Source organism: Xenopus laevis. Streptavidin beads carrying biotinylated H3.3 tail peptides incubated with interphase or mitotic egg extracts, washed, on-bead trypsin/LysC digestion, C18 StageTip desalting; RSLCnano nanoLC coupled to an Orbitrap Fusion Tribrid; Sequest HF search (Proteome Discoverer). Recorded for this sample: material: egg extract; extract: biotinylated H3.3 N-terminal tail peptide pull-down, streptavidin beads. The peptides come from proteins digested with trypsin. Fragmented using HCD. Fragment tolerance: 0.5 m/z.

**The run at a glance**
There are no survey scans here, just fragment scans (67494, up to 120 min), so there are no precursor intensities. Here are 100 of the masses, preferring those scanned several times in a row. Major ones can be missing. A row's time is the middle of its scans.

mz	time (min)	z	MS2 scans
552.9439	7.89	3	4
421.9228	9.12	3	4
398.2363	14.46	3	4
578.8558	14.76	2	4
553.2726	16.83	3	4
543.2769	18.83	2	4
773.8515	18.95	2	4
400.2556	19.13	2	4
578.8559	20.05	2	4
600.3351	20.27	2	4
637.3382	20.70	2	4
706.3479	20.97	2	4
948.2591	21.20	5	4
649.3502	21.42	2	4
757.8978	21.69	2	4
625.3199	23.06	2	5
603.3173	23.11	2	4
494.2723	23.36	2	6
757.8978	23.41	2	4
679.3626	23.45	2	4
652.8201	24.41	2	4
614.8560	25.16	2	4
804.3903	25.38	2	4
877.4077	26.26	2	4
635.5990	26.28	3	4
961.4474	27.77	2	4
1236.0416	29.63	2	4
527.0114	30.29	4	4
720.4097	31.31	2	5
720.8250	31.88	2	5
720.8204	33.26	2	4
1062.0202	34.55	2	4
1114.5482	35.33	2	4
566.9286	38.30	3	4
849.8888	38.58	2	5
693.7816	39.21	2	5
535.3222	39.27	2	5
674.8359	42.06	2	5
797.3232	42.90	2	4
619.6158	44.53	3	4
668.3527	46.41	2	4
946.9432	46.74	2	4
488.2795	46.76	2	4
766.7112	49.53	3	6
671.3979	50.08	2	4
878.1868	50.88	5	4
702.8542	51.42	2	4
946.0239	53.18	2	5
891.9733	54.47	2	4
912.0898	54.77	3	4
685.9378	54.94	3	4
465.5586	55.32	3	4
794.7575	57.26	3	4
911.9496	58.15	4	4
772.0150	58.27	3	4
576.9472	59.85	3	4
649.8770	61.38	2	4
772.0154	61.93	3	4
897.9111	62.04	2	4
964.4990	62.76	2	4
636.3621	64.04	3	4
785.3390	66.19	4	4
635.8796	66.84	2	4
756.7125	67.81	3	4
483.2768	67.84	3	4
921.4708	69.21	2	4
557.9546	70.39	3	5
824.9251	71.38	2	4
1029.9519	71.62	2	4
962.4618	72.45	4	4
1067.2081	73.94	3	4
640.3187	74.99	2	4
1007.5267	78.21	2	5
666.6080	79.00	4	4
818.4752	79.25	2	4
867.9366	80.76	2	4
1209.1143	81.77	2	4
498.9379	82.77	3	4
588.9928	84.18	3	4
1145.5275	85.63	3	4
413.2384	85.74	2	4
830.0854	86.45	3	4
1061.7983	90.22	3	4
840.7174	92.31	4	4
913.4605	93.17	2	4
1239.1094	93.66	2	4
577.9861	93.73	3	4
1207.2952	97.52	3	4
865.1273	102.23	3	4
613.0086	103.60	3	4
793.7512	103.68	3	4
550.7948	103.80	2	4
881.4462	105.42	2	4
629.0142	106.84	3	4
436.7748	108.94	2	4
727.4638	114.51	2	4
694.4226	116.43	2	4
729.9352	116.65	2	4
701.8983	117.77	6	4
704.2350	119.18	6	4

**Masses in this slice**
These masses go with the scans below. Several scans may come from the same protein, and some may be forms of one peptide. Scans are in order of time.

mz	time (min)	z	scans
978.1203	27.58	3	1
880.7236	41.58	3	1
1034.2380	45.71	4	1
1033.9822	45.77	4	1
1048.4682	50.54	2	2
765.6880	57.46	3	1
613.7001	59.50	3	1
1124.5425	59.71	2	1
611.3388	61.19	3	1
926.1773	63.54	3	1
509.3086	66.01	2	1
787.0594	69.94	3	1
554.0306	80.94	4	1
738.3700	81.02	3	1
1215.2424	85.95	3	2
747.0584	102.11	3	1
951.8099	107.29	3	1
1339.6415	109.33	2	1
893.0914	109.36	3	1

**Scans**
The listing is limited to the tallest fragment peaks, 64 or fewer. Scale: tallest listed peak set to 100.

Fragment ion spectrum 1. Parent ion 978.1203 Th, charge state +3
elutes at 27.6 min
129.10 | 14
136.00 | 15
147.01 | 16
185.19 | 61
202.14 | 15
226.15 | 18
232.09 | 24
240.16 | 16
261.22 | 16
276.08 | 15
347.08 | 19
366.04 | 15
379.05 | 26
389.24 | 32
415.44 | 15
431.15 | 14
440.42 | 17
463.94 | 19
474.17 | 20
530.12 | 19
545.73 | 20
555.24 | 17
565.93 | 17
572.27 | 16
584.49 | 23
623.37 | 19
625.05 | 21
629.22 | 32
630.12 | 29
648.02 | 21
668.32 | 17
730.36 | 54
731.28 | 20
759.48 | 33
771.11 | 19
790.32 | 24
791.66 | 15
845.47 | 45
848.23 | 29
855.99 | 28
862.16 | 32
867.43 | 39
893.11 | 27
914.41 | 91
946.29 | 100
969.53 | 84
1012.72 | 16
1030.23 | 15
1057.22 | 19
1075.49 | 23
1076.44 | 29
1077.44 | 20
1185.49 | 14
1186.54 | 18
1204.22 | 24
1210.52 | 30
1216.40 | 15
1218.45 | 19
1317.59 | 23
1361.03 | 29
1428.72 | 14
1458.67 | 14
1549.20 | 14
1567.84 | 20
Proposed peptides:
1. VLGGLGKESQATEDTENQETDTGPQDGR, secure
Protein: Condensin complex subunit 2 (ncaph, O13067)
Peak annotations: 185.19 = a2, 232.09 = y2, 347.08 = y3, 440.42 = b5, 555.24 = y5-17, 572.27 = y5, 629.22 = y6, 730.36 = y7, 731.28 = y7 isotope, 845.47 = y8, 946.29 = y9, 969.53 = b10, 1075.49 = y10, 1185.49 = y11-18, 1186.54 = y11-17, 1218.45 = y22^2, 1317.59 = y12, 1361.03 = y26^2

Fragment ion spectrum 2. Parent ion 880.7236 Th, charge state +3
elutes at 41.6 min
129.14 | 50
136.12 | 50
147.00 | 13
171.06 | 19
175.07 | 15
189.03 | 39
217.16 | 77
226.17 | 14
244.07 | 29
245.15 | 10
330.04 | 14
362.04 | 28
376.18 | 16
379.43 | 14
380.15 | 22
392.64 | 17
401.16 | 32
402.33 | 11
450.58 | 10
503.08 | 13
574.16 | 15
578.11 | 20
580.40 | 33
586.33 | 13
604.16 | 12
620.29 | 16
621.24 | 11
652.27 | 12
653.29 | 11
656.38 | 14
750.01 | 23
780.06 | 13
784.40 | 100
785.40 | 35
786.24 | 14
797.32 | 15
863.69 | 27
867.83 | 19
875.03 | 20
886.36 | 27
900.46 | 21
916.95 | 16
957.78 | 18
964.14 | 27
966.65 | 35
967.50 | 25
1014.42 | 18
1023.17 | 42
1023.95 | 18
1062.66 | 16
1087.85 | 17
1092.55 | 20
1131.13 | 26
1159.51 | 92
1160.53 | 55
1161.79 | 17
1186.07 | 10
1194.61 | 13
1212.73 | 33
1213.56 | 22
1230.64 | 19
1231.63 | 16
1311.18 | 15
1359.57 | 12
Proposed peptides:
1. SEYSEIDEEEAQAPYDPTGKPER, secure
Protein: DNA-directed RNA polymerase II subunit RPB3 (polr2c.S, Q6IRR3)
Peak annotations: 136.12 = imm Y, 175.07 = y1, 189.03 = a2, 217.16 = b2, 362.04 = b3-18, 380.15 = b3, 392.64 = y7^2, 401.16 = y3, 402.33 = y3 isotope, 578.11 = b5-18, 580.40 = y10^2, 586.33 = y5, 780.06 = y14^2, 784.40 = y7, 785.40 = y7 isotope, 875.03 = p-18^3, 966.65 = y17^2, 1023.17 = y18^2, 1087.85 = y19^2, 1131.13 = y20^2, 1159.51 = y10, 1160.53 = y10 isotope, 1212.73 = y21^2, 1230.64 = y11, 1231.63 = y11 isotope

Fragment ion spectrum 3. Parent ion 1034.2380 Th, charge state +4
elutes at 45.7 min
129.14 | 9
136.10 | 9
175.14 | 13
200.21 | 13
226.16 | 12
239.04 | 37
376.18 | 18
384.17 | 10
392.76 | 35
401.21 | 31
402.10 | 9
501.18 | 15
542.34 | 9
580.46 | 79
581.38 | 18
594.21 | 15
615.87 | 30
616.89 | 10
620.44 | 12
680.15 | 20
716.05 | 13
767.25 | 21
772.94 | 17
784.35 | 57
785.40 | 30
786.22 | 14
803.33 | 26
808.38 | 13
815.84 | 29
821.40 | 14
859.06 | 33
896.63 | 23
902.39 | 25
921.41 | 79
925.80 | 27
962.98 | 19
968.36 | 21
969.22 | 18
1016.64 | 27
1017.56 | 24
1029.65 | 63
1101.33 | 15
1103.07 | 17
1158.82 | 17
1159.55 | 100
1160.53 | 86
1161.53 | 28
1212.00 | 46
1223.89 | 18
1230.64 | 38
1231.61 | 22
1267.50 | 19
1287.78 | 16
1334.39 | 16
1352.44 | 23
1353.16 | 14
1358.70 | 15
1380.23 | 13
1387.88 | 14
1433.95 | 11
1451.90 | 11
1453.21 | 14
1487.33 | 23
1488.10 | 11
Proposed peptides:
1. HTVYPKPEEWPKSEYSEIDEEEAQAPYDPTGKPER selected as M+2, probable
Protein: DNA-directed RNA polymerase II subunit RPB3 (polr2c.S, Q6IRR3)
Peak annotations: 136.10 = imm Y, 175.14 = y1, 239.04 = b2, 384.17 = y3-17, 392.76 = y7^2, 401.21 = y3, 402.10 = y3 isotope, 501.18 = b4, 580.46 = y10^2, 615.87 = y11^2, 772.94 = b19^3, 784.35 = y7, 785.40 = y7 isotope, 815.84 = b20^3, 859.06 = b21^3, 968.36 = b24^3, 1101.33 = b18^2, 1158.82 = b19^2, 1159.55 = y10, 1160.53 = y10 isotope, 1230.64 = y11, 1231.61 = y11 isotope, 1267.50 = b10, 1287.78 = b21^2, 1352.44 = b22^2, 1358.70 = y12, 1387.88 = b23^2, 1451.90 = b24^2, 1487.33 = b25^2

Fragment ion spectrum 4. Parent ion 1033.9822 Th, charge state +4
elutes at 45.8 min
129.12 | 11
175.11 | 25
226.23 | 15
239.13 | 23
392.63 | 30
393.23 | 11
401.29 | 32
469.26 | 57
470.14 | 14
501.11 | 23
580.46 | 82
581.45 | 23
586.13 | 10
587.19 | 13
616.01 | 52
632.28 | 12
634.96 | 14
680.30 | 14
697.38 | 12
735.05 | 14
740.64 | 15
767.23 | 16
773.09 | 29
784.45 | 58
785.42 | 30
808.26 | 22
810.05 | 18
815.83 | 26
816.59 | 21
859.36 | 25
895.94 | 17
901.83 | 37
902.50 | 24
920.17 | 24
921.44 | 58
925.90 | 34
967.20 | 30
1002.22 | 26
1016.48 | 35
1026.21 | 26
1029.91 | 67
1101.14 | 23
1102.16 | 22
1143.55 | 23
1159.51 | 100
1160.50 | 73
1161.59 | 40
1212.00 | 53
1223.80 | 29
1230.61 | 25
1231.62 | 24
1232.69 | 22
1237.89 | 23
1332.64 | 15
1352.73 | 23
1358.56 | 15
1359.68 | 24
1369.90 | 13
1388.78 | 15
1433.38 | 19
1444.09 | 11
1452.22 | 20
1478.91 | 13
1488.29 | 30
Proposed peptides:
1. HTVYPKPEEWPKSEYSEIDEEEAQ(+0.98)APYDPTGKPER, uncertain
2. HTVYPKPEEWPKSEYSEIDEEEAQAPYDPTGKPER selected as M+1, outside chance
Protein: DNA-directed RNA polymerase II subunit RPB3 (polr2c.S, Q6IRR3), if the peptide is right
Peak annotations (top candidate): 175.11 = y1, 239.13 = b2, 392.63 = y7^2, 401.29 = y3, 501.11 = b4, 580.46 = y10^2, 616.01 = y11^2, 680.30 = y12^2, 784.45 = y7, 785.42 = y7 isotope, 815.83 = b20^3, 901.83 = b22^3, 967.20 = y17^2, 1101.14 = b18^2, 1159.51 = y10, 1160.50 = y10 isotope, 1212.00 = y31^3, 1230.61 = y11, 1231.62 = y11 isotope, 1332.64 = y34^3, 1359.68 = y12, 1452.22 = b24^2

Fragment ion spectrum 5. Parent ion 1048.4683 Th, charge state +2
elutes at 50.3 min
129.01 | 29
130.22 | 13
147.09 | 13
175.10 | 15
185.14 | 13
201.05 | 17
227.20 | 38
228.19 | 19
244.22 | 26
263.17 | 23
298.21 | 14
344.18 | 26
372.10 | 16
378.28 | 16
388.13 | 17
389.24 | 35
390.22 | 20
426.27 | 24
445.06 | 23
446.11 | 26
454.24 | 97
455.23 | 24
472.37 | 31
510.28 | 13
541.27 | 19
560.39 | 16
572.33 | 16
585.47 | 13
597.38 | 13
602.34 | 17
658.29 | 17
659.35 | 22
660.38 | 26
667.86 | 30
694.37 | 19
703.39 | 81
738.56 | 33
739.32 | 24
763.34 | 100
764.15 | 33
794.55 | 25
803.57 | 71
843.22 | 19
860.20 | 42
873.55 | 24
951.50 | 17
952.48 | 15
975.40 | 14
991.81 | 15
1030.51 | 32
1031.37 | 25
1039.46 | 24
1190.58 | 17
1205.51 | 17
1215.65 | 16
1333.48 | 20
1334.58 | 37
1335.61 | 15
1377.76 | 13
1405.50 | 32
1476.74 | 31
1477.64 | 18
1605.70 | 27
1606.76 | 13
Proposed peptides:
1. SRPLPPDPSEEEAAELDDE, secure
Protein: PCNA-associated factor (pclaf.L, A0A1L8H048)
Peak annotations: 227.20 = b2-17, 244.22 = b2, 263.17 = y2, 378.28 = y3, 426.27 = a4, 454.24 = b4, 455.23 = b4 isotope, 667.86 = b12^2, 703.39 = b13^2, 763.34 = b7, 764.15 = b7 isotope, 803.57 = b15^2, 843.22 = b8-17, 860.20 = b8 or b16^2, 1039.46 = p-18^2, 1205.51 = b11, 1333.48 = y12, 1334.58 = b12, 1335.61 = b12 isotope, 1405.50 = b13, 1476.74 = b14, 1477.64 = b14 isotope, 1605.70 = b15, 1606.76 = b15 isotope

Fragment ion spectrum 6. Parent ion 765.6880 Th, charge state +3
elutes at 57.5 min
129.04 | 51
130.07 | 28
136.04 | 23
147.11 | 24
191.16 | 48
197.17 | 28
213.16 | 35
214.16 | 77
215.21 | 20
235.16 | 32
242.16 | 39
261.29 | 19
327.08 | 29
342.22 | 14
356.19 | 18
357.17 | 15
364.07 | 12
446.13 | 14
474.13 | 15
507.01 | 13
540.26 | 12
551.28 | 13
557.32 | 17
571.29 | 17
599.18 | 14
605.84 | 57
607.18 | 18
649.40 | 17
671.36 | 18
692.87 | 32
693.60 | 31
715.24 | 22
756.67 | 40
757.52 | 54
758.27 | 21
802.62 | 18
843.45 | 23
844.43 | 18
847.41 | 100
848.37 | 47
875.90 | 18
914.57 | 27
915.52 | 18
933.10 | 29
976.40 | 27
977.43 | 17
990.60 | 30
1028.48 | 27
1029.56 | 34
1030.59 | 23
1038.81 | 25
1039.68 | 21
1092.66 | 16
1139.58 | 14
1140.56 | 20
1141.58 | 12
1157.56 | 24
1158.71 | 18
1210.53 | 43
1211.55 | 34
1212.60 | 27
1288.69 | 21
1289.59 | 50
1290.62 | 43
Proposed peptides:
1. AFPDNFTYEPHEPTAAQGFR, secure
Protein: Glycogen [starch] synthase (gys1.L, A0A1L8FNJ7)
Peak annotations: 136.04 = imm Y, 191.16 = a2, 507.01 = y4, 557.32 = y10^2, 605.84 = y11^2, 649.40 = y6, 802.62 = y14^2, 847.41 = y8, 848.37 = y8 isotope, 875.90 = y15^2, 933.10 = y16^2, 976.40 = y9, 977.43 = y9 isotope, 990.60 = y17^2, 1038.81 = y18^2, 1210.53 = y11, 1211.55 = y11 isotope

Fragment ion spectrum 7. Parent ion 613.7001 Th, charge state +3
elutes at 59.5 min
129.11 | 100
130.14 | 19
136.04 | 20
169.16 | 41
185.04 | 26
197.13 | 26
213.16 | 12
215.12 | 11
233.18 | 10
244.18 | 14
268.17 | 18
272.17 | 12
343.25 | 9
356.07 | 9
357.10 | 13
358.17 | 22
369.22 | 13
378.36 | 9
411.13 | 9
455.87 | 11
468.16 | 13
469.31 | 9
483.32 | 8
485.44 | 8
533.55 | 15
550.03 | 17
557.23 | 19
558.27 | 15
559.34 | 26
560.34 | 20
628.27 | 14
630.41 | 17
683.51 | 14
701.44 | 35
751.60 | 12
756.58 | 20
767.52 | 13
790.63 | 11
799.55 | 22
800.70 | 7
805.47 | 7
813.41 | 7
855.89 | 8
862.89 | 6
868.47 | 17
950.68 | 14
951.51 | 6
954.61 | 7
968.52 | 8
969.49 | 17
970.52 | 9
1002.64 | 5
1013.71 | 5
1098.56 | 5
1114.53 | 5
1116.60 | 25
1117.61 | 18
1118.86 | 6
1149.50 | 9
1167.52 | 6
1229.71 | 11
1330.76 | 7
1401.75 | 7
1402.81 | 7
Proposed peptides:
1. KLPVATIFTTHATLLGR, secure
Protein: Glycogen [starch] synthase (gys1.L, A0A1L8FNJ7)
Peak annotations: 215.12 = y2-17, 468.16 = y13^3, 485.44 = y9^2, 533.55 = y15^3, 559.34 = y5, 630.41 = y6, 701.44 = y13^2, 767.52 = y7, 790.63 = y15-18^2, 799.55 = y15^2, 855.89 = y16^2, 868.47 = y8, 954.61 = b9-17, 969.49 = y9, 970.52 = y9 isotope, 1098.56 = y10-18, 1116.60 = y10, 1117.61 = y10 isotope, 1229.71 = y11, 1330.76 = y12, 1401.75 = y13, 1402.81 = y13 isotope

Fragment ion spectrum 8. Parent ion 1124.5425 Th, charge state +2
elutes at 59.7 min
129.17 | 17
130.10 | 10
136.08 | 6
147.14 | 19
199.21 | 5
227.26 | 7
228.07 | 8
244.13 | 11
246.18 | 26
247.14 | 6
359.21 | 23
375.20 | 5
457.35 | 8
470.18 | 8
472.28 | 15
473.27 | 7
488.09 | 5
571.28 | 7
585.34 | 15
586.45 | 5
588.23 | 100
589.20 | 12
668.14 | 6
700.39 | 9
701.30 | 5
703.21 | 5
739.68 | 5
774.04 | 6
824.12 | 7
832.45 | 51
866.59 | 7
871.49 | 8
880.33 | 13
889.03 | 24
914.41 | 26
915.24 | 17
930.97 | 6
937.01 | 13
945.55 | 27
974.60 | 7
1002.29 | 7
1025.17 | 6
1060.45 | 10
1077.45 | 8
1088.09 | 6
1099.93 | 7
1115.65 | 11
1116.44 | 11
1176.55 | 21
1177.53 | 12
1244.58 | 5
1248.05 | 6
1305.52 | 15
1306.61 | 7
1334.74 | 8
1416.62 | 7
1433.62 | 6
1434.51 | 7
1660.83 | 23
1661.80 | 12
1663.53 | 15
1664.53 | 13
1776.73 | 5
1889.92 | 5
Proposed peptides:
1. SRDNDPNDYVEQDDILIVK, secure
Protein: DNA-directed RNA polymerase II subunit RPB3 (polr2c.S, Q6IRR3)
Peak annotations: 129.17 = y1-18, 136.08 = imm Y, 147.14 = y1, 227.26 = b2-17, 228.07 = y2-18, 244.13 = b2, 246.18 = y2, 359.21 = b3 or y3, 472.28 = y4, 571.28 = b5-17, 585.34 = y5, 588.23 = b5, 589.20 = b5 isotope, 700.39 = y6, 701.30 = y6 isotope, 832.45 = b14^2, 914.41 = b8, 915.24 = b8 isotope, 945.55 = y16^2 or b16^2, 1060.45 = b9-17, 1077.45 = b9, 1115.65 = p-18^2, 1116.44 = p-17^2, 1176.55 = b10, 1177.53 = b10 isotope, 1305.52 = b11, 1306.61 = b11 isotope, 1334.74 = y11, 1416.62 = b12-17, 1433.62 = b12, 1660.83 = y14, 1661.80 = y14 isotope, 1663.53 = b14, 1664.53 = b14 isotope, 1776.73 = b15

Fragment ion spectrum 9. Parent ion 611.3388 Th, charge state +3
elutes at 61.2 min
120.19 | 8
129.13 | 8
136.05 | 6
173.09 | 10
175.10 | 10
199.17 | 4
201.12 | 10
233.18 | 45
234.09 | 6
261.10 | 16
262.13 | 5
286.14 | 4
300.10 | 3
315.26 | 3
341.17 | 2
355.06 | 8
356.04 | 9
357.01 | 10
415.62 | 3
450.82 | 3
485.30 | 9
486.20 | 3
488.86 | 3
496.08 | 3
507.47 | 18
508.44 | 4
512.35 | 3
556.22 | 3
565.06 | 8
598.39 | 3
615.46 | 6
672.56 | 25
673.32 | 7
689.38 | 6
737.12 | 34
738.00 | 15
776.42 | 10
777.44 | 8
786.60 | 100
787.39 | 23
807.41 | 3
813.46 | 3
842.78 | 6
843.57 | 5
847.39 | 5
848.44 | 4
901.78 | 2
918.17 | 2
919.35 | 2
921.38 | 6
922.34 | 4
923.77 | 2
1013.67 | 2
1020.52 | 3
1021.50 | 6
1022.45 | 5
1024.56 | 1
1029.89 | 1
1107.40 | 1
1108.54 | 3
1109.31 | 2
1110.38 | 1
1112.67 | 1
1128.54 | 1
Proposed peptides:
1. FIVENTDLAIANSIRR, secure
Protein: DNA-directed RNA polymerase II subunit RPB3 (polr2c.S, Q6IRR3)
Peak annotations: 120.19 = imm F, 175.10 = y1, 233.18 = a2, 261.10 = b2, 450.82 = y8^2, 507.47 = y9^2, 565.06 = y10^2, 615.46 = y11^2, 672.56 = y12^2, 737.12 = y13^2, 786.60 = y14^2, 1013.67 = y9

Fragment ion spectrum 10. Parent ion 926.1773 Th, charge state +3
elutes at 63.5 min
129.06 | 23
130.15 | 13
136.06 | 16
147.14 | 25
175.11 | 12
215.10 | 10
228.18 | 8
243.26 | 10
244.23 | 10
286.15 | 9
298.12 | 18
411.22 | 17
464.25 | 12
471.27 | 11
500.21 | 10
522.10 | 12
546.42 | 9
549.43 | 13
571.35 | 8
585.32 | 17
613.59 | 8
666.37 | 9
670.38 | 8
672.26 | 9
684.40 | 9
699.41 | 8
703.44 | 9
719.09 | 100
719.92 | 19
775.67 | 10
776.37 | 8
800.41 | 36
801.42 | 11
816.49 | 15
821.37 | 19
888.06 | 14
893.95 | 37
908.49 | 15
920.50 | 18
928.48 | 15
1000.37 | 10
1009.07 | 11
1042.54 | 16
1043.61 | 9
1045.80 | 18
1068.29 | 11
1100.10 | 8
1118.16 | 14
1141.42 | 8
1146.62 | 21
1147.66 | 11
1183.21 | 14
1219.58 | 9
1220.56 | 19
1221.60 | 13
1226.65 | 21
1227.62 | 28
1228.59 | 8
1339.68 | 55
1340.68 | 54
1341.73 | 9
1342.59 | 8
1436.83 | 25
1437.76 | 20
Proposed peptides:
1. LVRDWEQVAELPPSINKPSTQLVR selected as M+1, probable
Protein: Epimerase family protein SDR39U1 (XELAEV_18010298mg, A0A974DTY2)
Peak annotations: 175.11 = y1, 464.25 = b7^2, 549.43 = b9^2, 613.59 = b10^2, 670.38 = b5 or y12^2, 703.44 = y6, 719.09 = y13^2 or b12^2, 775.67 = y14^2, 800.41 = y7, 801.42 = y7 isotope, 928.48 = y8, 1042.54 = y9, 1043.61 = y9 isotope, 1146.62 = y20^2, 1226.65 = b10, 1339.68 = b11 or y12, 1436.83 = y13, 1437.76 = y13 isotope

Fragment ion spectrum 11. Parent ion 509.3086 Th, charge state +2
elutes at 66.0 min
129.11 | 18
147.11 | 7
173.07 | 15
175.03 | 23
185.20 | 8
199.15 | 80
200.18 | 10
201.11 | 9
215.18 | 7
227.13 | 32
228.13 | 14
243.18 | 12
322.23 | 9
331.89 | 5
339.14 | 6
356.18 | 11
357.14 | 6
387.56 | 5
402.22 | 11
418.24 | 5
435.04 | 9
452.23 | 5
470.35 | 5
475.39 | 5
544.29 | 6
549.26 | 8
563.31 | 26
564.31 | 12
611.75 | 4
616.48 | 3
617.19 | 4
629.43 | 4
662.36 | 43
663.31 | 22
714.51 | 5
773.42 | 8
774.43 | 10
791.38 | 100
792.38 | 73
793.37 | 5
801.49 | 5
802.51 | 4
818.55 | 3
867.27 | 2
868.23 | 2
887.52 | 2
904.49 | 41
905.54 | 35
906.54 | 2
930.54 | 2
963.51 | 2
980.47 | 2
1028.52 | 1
Proposed peptides:
1. ILEVQLFR, secure
Protein: Cyclase associated actin cytoskeleton regulatory protein 2 L homeolog isoform X1 (cap2.L, A0A8J0VMQ7)
Peak annotations: 175.03 = y1, 199.15 = a2, 227.13 = b2, 322.23 = y2, 331.89 = y5^2, 339.14 = b3-17, 356.18 = b3, 418.24 = y3-17, 435.04 = y3, 563.31 = y4, 564.31 = y4 isotope, 662.36 = y5, 663.31 = y5 isotope, 773.42 = y6-18, 774.43 = y6-17, 791.38 = y6, 887.52 = y7-17, 904.49 = y7

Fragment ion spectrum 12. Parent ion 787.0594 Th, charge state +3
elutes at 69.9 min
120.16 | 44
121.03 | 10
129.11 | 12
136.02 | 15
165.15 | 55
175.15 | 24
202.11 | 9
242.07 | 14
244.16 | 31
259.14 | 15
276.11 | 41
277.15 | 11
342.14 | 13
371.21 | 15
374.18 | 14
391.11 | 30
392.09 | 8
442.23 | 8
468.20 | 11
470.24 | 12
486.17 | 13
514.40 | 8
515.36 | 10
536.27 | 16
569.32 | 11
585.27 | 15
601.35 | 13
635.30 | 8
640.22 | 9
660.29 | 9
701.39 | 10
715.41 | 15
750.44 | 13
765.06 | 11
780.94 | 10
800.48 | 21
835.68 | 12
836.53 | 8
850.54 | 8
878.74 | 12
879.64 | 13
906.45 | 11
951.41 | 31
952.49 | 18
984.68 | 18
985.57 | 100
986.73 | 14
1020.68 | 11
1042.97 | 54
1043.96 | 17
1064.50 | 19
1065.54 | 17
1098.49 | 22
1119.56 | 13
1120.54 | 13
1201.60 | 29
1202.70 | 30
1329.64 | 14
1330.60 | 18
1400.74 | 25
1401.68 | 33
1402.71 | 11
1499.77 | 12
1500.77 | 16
Proposed peptides:
1. FQDPDSAVVAQHLTNTVFVDR, secure
Protein: RRM domain-containing protein (XELAEV_18022953mg, A0A974HP86)
Peak annotations: 120.16 = imm F, 175.15 = y1, 259.14 = b2-17, 276.11 = b2, 371.21 = y3-18, 374.18 = b3-17, 391.11 = b3, 392.09 = b3 isotope, 470.24 = b4-18, 536.27 = y4, 585.27 = b5-18, 601.35 = y10^2, 635.30 = y5, 750.44 = y13^2, 835.68 = y15^2, 850.54 = y7, 951.41 = y8, 952.49 = y8 isotope, 1042.97 = y19^2, 1064.50 = y9, 1201.60 = y10, 1329.64 = y11, 1400.74 = y12, 1499.77 = y13

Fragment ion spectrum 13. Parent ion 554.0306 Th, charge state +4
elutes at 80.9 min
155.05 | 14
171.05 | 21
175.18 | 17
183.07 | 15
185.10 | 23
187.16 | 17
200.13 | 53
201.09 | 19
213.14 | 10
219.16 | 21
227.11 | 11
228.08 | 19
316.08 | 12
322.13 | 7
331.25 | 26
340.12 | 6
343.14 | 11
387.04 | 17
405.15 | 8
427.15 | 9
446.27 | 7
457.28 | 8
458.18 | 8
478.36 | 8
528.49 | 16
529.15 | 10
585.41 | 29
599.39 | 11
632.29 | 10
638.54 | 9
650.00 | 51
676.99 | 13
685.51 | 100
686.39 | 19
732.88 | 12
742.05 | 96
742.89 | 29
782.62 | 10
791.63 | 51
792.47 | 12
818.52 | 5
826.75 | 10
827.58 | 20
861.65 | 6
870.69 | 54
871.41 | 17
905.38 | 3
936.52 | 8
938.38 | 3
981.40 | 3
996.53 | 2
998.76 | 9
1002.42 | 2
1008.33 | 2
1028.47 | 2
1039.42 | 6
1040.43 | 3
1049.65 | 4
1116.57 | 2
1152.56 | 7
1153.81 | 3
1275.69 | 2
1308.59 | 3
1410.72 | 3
Proposed peptides:
1. NLDMSAVLAEITHTDRDGVR, secure
Protein: Nuclear receptor-binding protein (nrbp1.L, A0A8J1KL80)
Peak annotations: 175.18 = y1, 200.13 = a2, 228.08 = b2, 331.25 = y3, 343.14 = b3, 446.27 = y4, 457.28 = b4-17 or y12^3, 478.36 = y8^2, 585.41 = y10^2 or y5-17, 632.29 = b6, 650.00 = y11^2, 685.51 = y12^2, 732.88 = y13-18^2, 742.05 = y13^2, 782.62 = y14-18^2, 791.63 = y14^2, 818.52 = y7, 861.65 = y16-18^2, 870.69 = y16^2, 938.38 = y8-17, 1039.42 = y9-17, 1040.43 = y9-17 isotope, 1152.56 = y10-17

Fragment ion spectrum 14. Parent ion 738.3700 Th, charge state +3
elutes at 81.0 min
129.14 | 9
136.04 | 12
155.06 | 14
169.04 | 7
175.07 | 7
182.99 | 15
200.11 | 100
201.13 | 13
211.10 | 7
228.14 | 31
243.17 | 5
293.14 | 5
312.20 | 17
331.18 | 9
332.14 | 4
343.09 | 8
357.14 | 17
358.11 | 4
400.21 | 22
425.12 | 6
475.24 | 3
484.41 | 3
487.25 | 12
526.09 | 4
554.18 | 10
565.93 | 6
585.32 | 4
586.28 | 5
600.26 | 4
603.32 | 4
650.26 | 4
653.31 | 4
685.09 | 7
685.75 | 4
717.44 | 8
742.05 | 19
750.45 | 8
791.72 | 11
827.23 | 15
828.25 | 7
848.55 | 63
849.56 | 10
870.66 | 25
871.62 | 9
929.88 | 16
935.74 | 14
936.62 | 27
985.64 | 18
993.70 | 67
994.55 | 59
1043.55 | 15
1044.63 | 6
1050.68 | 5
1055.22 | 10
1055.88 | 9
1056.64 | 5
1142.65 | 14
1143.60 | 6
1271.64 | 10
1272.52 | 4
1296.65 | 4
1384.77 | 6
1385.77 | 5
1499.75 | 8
Same neutral mass as scan 13, at another charge and at about the same time. Recurring here: that scan's b2, b3, y1, y3, y13^2, y14^2 and y16^2.
Proposed peptides:
1. NLDMSAVLAEITHTDRDGVR, secure
Protein: Nuclear receptor-binding protein (nrbp1.L, A0A8J1KL80)
Peak annotations: 175.07 = y1, 200.11 = a2, 211.10 = b2-17, 228.14 = b2, 331.18 = y3, 343.09 = b3, 717.44 = y6, 742.05 = y13^2, 791.72 = y14^2, 827.23 = y15^2, 870.66 = y16^2, 935.74 = y17^2, 993.70 = y18^2

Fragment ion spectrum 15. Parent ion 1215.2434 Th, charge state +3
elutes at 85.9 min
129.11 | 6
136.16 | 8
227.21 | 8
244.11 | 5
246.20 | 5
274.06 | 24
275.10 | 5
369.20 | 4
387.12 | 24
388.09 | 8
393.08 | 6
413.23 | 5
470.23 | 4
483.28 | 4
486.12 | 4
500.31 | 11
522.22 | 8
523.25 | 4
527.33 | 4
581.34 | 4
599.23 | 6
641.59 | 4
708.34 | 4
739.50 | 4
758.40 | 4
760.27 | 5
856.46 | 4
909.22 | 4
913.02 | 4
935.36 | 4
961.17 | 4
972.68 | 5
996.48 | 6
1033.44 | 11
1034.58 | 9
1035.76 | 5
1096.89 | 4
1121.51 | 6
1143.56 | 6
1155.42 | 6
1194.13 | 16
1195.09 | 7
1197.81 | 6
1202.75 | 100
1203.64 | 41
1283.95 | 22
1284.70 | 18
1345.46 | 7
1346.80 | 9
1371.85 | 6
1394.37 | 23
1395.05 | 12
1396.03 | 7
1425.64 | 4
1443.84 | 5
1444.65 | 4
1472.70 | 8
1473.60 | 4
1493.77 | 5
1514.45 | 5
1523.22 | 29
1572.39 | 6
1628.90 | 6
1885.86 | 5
Proposed peptides:
1. SWILVTGVGYYPPSQTHQYSEESPGGN(+0.98)ADFLSR, uncertain
2. SWILVTGVGYYPPSQTHQYSEESPGGNADFLSR selected as M+1, outside chance
Protein: Epimerase family protein SDR39U1 (XELAEV_18010298mg, A0A974DTY2)
Peak annotations (top candidate): 136.16 = imm Y, 244.11 = y2-18, 246.20 = a2, 274.06 = b2, 369.20 = b3-18, 387.12 = b3, 388.09 = b3 isotope, 500.31 = b4, 522.22 = y4, 581.34 = b5-18, 599.23 = b5, 708.34 = y6, 856.46 = b8, 1096.89 = y20-18^2, 1121.51 = y11, 1194.13 = y22-18^2, 1202.75 = y22^2, 1284.70 = y23^2, 1394.37 = y25^2, 1472.70 = y27^2, 1523.22 = y28^2

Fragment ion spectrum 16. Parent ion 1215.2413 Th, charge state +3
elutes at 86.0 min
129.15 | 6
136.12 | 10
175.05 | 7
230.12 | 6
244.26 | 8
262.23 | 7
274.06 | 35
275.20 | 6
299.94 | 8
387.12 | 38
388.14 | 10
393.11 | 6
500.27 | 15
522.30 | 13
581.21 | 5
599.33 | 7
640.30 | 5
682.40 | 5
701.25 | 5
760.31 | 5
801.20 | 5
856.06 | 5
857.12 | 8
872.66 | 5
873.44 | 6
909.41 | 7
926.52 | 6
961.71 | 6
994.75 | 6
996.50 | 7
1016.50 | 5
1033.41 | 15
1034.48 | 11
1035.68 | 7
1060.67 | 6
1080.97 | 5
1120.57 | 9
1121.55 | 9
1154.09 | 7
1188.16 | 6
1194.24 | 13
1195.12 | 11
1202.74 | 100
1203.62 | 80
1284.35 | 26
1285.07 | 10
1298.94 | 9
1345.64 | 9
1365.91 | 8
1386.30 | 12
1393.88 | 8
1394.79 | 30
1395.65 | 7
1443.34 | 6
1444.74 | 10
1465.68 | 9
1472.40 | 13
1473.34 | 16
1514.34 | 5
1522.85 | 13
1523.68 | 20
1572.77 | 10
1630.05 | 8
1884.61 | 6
Proposed peptides:
1. SWILVTGVGYYPPSQTHQYSEESPGGNADFLSR selected as M+1, favoured
2. SWILVTGVGYYPPSQTHQ(+0.98)YSEESPGGNADFLSR, outside chance
3. SWILVTGVGYYPPSQ(+0.98)THQYSEESPGGNADFLSR, outside chance
Protein: Epimerase family protein SDR39U1 (XELAEV_18010298mg, A0A974DTY2)
Peak annotations (top candidate): 136.12 = imm Y, 175.05 = y1, 262.23 = y2, 274.06 = b2, 387.12 = b3, 388.14 = b3 isotope, 500.27 = b4, 522.30 = y4, 581.21 = b5-18, 599.33 = b5, 682.40 = b6-18, 1016.50 = y10-17, 1033.41 = y10, 1034.48 = y10 isotope, 1120.57 = y11, 1154.09 = y21^2, 1202.74 = y22^2, 1284.35 = y23^2, 1365.91 = y24^2, 1393.88 = y25^2, 1465.68 = y14, 1472.40 = y27^2, 1522.85 = y28^2

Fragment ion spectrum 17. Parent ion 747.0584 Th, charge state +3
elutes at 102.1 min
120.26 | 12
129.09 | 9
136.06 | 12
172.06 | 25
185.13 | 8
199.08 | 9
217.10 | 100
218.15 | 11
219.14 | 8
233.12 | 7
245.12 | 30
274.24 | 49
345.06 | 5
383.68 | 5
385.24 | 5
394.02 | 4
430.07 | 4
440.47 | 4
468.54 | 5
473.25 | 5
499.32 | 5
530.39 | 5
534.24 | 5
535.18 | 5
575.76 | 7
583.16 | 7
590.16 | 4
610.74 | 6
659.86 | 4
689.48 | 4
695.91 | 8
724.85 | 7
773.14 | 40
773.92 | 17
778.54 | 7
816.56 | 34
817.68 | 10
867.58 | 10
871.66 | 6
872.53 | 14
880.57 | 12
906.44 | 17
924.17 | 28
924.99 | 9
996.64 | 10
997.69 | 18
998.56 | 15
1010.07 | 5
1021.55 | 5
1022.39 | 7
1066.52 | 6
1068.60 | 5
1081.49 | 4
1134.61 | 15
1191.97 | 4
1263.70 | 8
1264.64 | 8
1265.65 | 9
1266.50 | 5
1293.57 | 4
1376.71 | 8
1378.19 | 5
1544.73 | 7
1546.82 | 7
Proposed peptides:
1. MIFSQSPALELDKFLEDVR selected as M+1, secure
Protein: Nuclear receptor-binding protein (nrbp1.L, A0A8J1KL80)
Peak annotations: 120.26 = imm F, 217.10 = a2, 245.12 = b2, 274.24 = y2, 590.16 = b5-17, 724.85 = y12^2, 773.14 = y13^2, 778.54 = y6, 816.56 = y14^2, 880.57 = y15^2, 906.44 = y7, 924.17 = y16^2, 997.69 = y17^2, 1021.55 = y8, 1134.61 = y9, 1263.70 = y10, 1376.71 = y11, 1544.73 = y13

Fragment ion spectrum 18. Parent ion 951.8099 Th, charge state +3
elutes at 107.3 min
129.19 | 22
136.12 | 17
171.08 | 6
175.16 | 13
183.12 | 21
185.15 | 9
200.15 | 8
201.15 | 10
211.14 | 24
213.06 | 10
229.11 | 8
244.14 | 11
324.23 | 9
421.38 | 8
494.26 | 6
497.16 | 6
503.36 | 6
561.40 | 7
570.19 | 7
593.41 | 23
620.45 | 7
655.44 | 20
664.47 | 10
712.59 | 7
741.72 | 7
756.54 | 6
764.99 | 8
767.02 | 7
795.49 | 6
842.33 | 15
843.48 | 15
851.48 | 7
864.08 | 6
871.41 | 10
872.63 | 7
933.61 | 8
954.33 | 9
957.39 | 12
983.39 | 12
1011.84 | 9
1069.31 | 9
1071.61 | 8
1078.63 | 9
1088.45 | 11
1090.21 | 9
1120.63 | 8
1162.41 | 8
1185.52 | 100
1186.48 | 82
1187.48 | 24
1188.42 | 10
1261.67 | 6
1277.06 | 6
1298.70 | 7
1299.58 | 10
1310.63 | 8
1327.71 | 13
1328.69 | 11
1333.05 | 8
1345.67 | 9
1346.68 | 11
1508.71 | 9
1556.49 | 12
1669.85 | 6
Proposed peptides:
1. VIFHPEFLSSTSPLLPMDYEEFVR, probable
Protein: Glycogen [starch] synthase (gys1.L, A0A1L8FNJ7)
Peak annotations: 136.12 = imm Y, 175.16 = y1, 185.15 = a2, 211.14 = y3^2, 213.06 = b2, 497.16 = b4, 593.41 = y9^2, 664.47 = b12-18^2, 842.33 = y6, 957.39 = y7, 983.39 = b8 or y17-18^2, 1088.45 = y8, 1185.52 = y9, 1186.48 = y9 isotope, 1298.70 = y10, 1327.71 = b12-18, 1328.69 = b12-18 isotope, 1345.67 = b12, 1508.71 = y12

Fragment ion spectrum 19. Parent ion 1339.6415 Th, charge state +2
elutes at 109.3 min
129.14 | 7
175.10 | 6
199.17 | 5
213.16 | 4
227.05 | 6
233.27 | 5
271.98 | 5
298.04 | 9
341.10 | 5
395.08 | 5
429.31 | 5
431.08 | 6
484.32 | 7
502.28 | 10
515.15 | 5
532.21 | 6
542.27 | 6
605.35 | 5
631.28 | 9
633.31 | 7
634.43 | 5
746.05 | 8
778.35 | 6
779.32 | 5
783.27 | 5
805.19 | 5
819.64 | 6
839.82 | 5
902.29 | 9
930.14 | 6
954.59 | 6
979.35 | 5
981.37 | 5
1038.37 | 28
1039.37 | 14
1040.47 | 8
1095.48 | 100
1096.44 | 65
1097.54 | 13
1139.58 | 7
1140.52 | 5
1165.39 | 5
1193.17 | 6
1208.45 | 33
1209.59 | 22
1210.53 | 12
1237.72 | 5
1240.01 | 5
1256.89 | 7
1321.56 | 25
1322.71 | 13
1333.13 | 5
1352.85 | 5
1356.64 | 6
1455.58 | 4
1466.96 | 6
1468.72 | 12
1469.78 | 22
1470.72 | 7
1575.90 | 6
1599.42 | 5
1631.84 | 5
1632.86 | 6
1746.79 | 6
Proposed peptides:
1. ITTDEWGENYFLIGPYFENNVR selected as M+1, probable
Protein: Glycogen [starch] synthase (gys1.L, A0A1L8FNJ7)
Peak annotations: 175.10 = y1, 298.04 = b3-18, 431.08 = b4, 484.32 = y4-18, 502.28 = y4, 532.21 = a5, 542.27 = b5-18, 631.28 = y5, 778.35 = y6, 1038.37 = y8, 1039.37 = y8 isotope, 1095.48 = y9, 1096.44 = y9 isotope, 1208.45 = y10, 1321.56 = y11, 1322.71 = y11 isotope, 1356.64 = b11, 1468.72 = y12, 1469.78 = b12, 1470.72 = b12 isotope, 1631.84 = y13

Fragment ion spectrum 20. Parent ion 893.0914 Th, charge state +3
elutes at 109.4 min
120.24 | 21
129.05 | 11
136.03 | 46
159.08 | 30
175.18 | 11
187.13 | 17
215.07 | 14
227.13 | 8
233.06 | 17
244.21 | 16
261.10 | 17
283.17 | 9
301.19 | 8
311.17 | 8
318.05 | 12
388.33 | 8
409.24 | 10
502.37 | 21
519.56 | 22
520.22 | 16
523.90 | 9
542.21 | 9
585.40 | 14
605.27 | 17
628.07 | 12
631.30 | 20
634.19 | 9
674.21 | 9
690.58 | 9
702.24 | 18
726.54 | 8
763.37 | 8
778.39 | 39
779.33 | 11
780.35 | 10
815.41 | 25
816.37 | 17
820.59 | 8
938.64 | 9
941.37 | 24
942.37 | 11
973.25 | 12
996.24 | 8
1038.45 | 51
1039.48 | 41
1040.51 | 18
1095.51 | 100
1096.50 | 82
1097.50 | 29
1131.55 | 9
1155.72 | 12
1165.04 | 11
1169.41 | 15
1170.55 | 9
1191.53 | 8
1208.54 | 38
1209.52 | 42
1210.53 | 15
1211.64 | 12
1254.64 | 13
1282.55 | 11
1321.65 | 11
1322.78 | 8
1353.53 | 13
Proposed peptides:
1. ITTDEWGENYFLIGPYFENNVR, secure
Protein: Glycogen [starch] synthase (gys1.L, A0A1L8FNJ7)
Peak annotations: 136.03 = imm Y, 159.08 = imm W, 175.18 = y1, 187.13 = a2, 215.07 = b2, 388.33 = y3, 502.37 = y4, 523.90 = b9^2, 542.21 = b5-18, 605.27 = b10^2 or y10^2, 631.30 = y5, 778.39 = y6, 779.33 = y6 isotope, 820.59 = b14^2, 941.37 = y7, 942.37 = y7 isotope, 1038.45 = y8, 1039.48 = y8 isotope, 1095.51 = y9, 1096.50 = y9 isotope, 1208.54 = y10, 1209.52 = b10, 1210.53 = b10 isotope, 1282.55 = y21^2, 1321.65 = y11, 1322.78 = y11 isotope

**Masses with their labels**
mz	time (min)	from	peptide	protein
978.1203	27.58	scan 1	VLGGLGKESQATEDTENQETDTGPQDGR	ncaph
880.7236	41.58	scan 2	SEYSEIDEEEAQAPYDPTGKPER	polr2c.S
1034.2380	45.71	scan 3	HTVYPKPEEWPKSEYSEIDEEEAQAPYDPTGKPER selected as M+2	polr2c.S
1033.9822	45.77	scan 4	HTVYPKPEEWPKSEYSEIDEEEAQ(+0.98)APYDPTGKPER (only a guess)	polr2c.S, if the peptide is right
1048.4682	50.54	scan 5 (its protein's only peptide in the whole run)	SRPLPPDPSEEEAAELDDE	pclaf.L (rests on one peptide)
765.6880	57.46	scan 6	AFPDNFTYEPHEPTAAQGFR	gys1.L
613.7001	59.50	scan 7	KLPVATIFTTHATLLGR	gys1.L
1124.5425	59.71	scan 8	SRDNDPNDYVEQDDILIVK	polr2c.S
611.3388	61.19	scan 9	FIVENTDLAIANSIRR	polr2c.S
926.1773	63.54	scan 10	LVRDWEQVAELPPSINKPSTQLVR selected as M+1	Epimerase family protein SDR39U1 (A0A974DTY2)
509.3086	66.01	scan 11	ILEVQLFR	cap2.L
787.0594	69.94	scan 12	FQDPDSAVVAQHLTNTVFVDR	RRM domain-containing protein (A0A974HP86)
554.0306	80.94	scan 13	NLDMSAVLAEITHTDRDGVR	nrbp1.L
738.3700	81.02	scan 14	NLDMSAVLAEITHTDRDGVR	nrbp1.L
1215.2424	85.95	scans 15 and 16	SWILVTGVGYYPPSQTHQYSEESPGGNADFLSR selected as M+1 (uncertain)	Epimerase family protein SDR39U1 (A0A974DTY2)
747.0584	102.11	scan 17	MIFSQSPALELDKFLEDVR selected as M+1	nrbp1.L
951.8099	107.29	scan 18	VIFHPEFLSSTSPLLPMDYEEFVR	gys1.L
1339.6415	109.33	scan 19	ITTDEWGENYFLIGPYFENNVR selected as M+1	gys1.L
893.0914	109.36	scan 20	ITTDEWGENYFLIGPYFENNVR	gys1.L

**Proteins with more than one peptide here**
- Scans 2, 3, 8 and 9: 4 peptides of DNA-directed RNA polymerase II subunit RPB3 (polr2c.S, Q6IRR3). These scans cover residues 21-36, 134-152 and 194-228 of its 275 residues. Scan 4 may belong here too.
- Scans 6, 7, 18, 19 and 20: 4 peptides of Glycogen [starch] synthase (gys1.L, A0A1L8FNJ7). These scans cover residues 53-74, 195-211, 475-498 and 616-635 of its 733 residues.
- Scans 10, 15 and 16: 2 peptides of Epimerase family protein SDR39U1 (XELAEV_18010298mg, A0A974DTY2). These scans cover residues 102-158 of its 300 residues.
- Scans 13, 14 and 17: 2 peptides of Nuclear receptor-binding protein (nrbp1.L, A0A8J1KL80). These scans cover residues 361-399 of its 534 residues.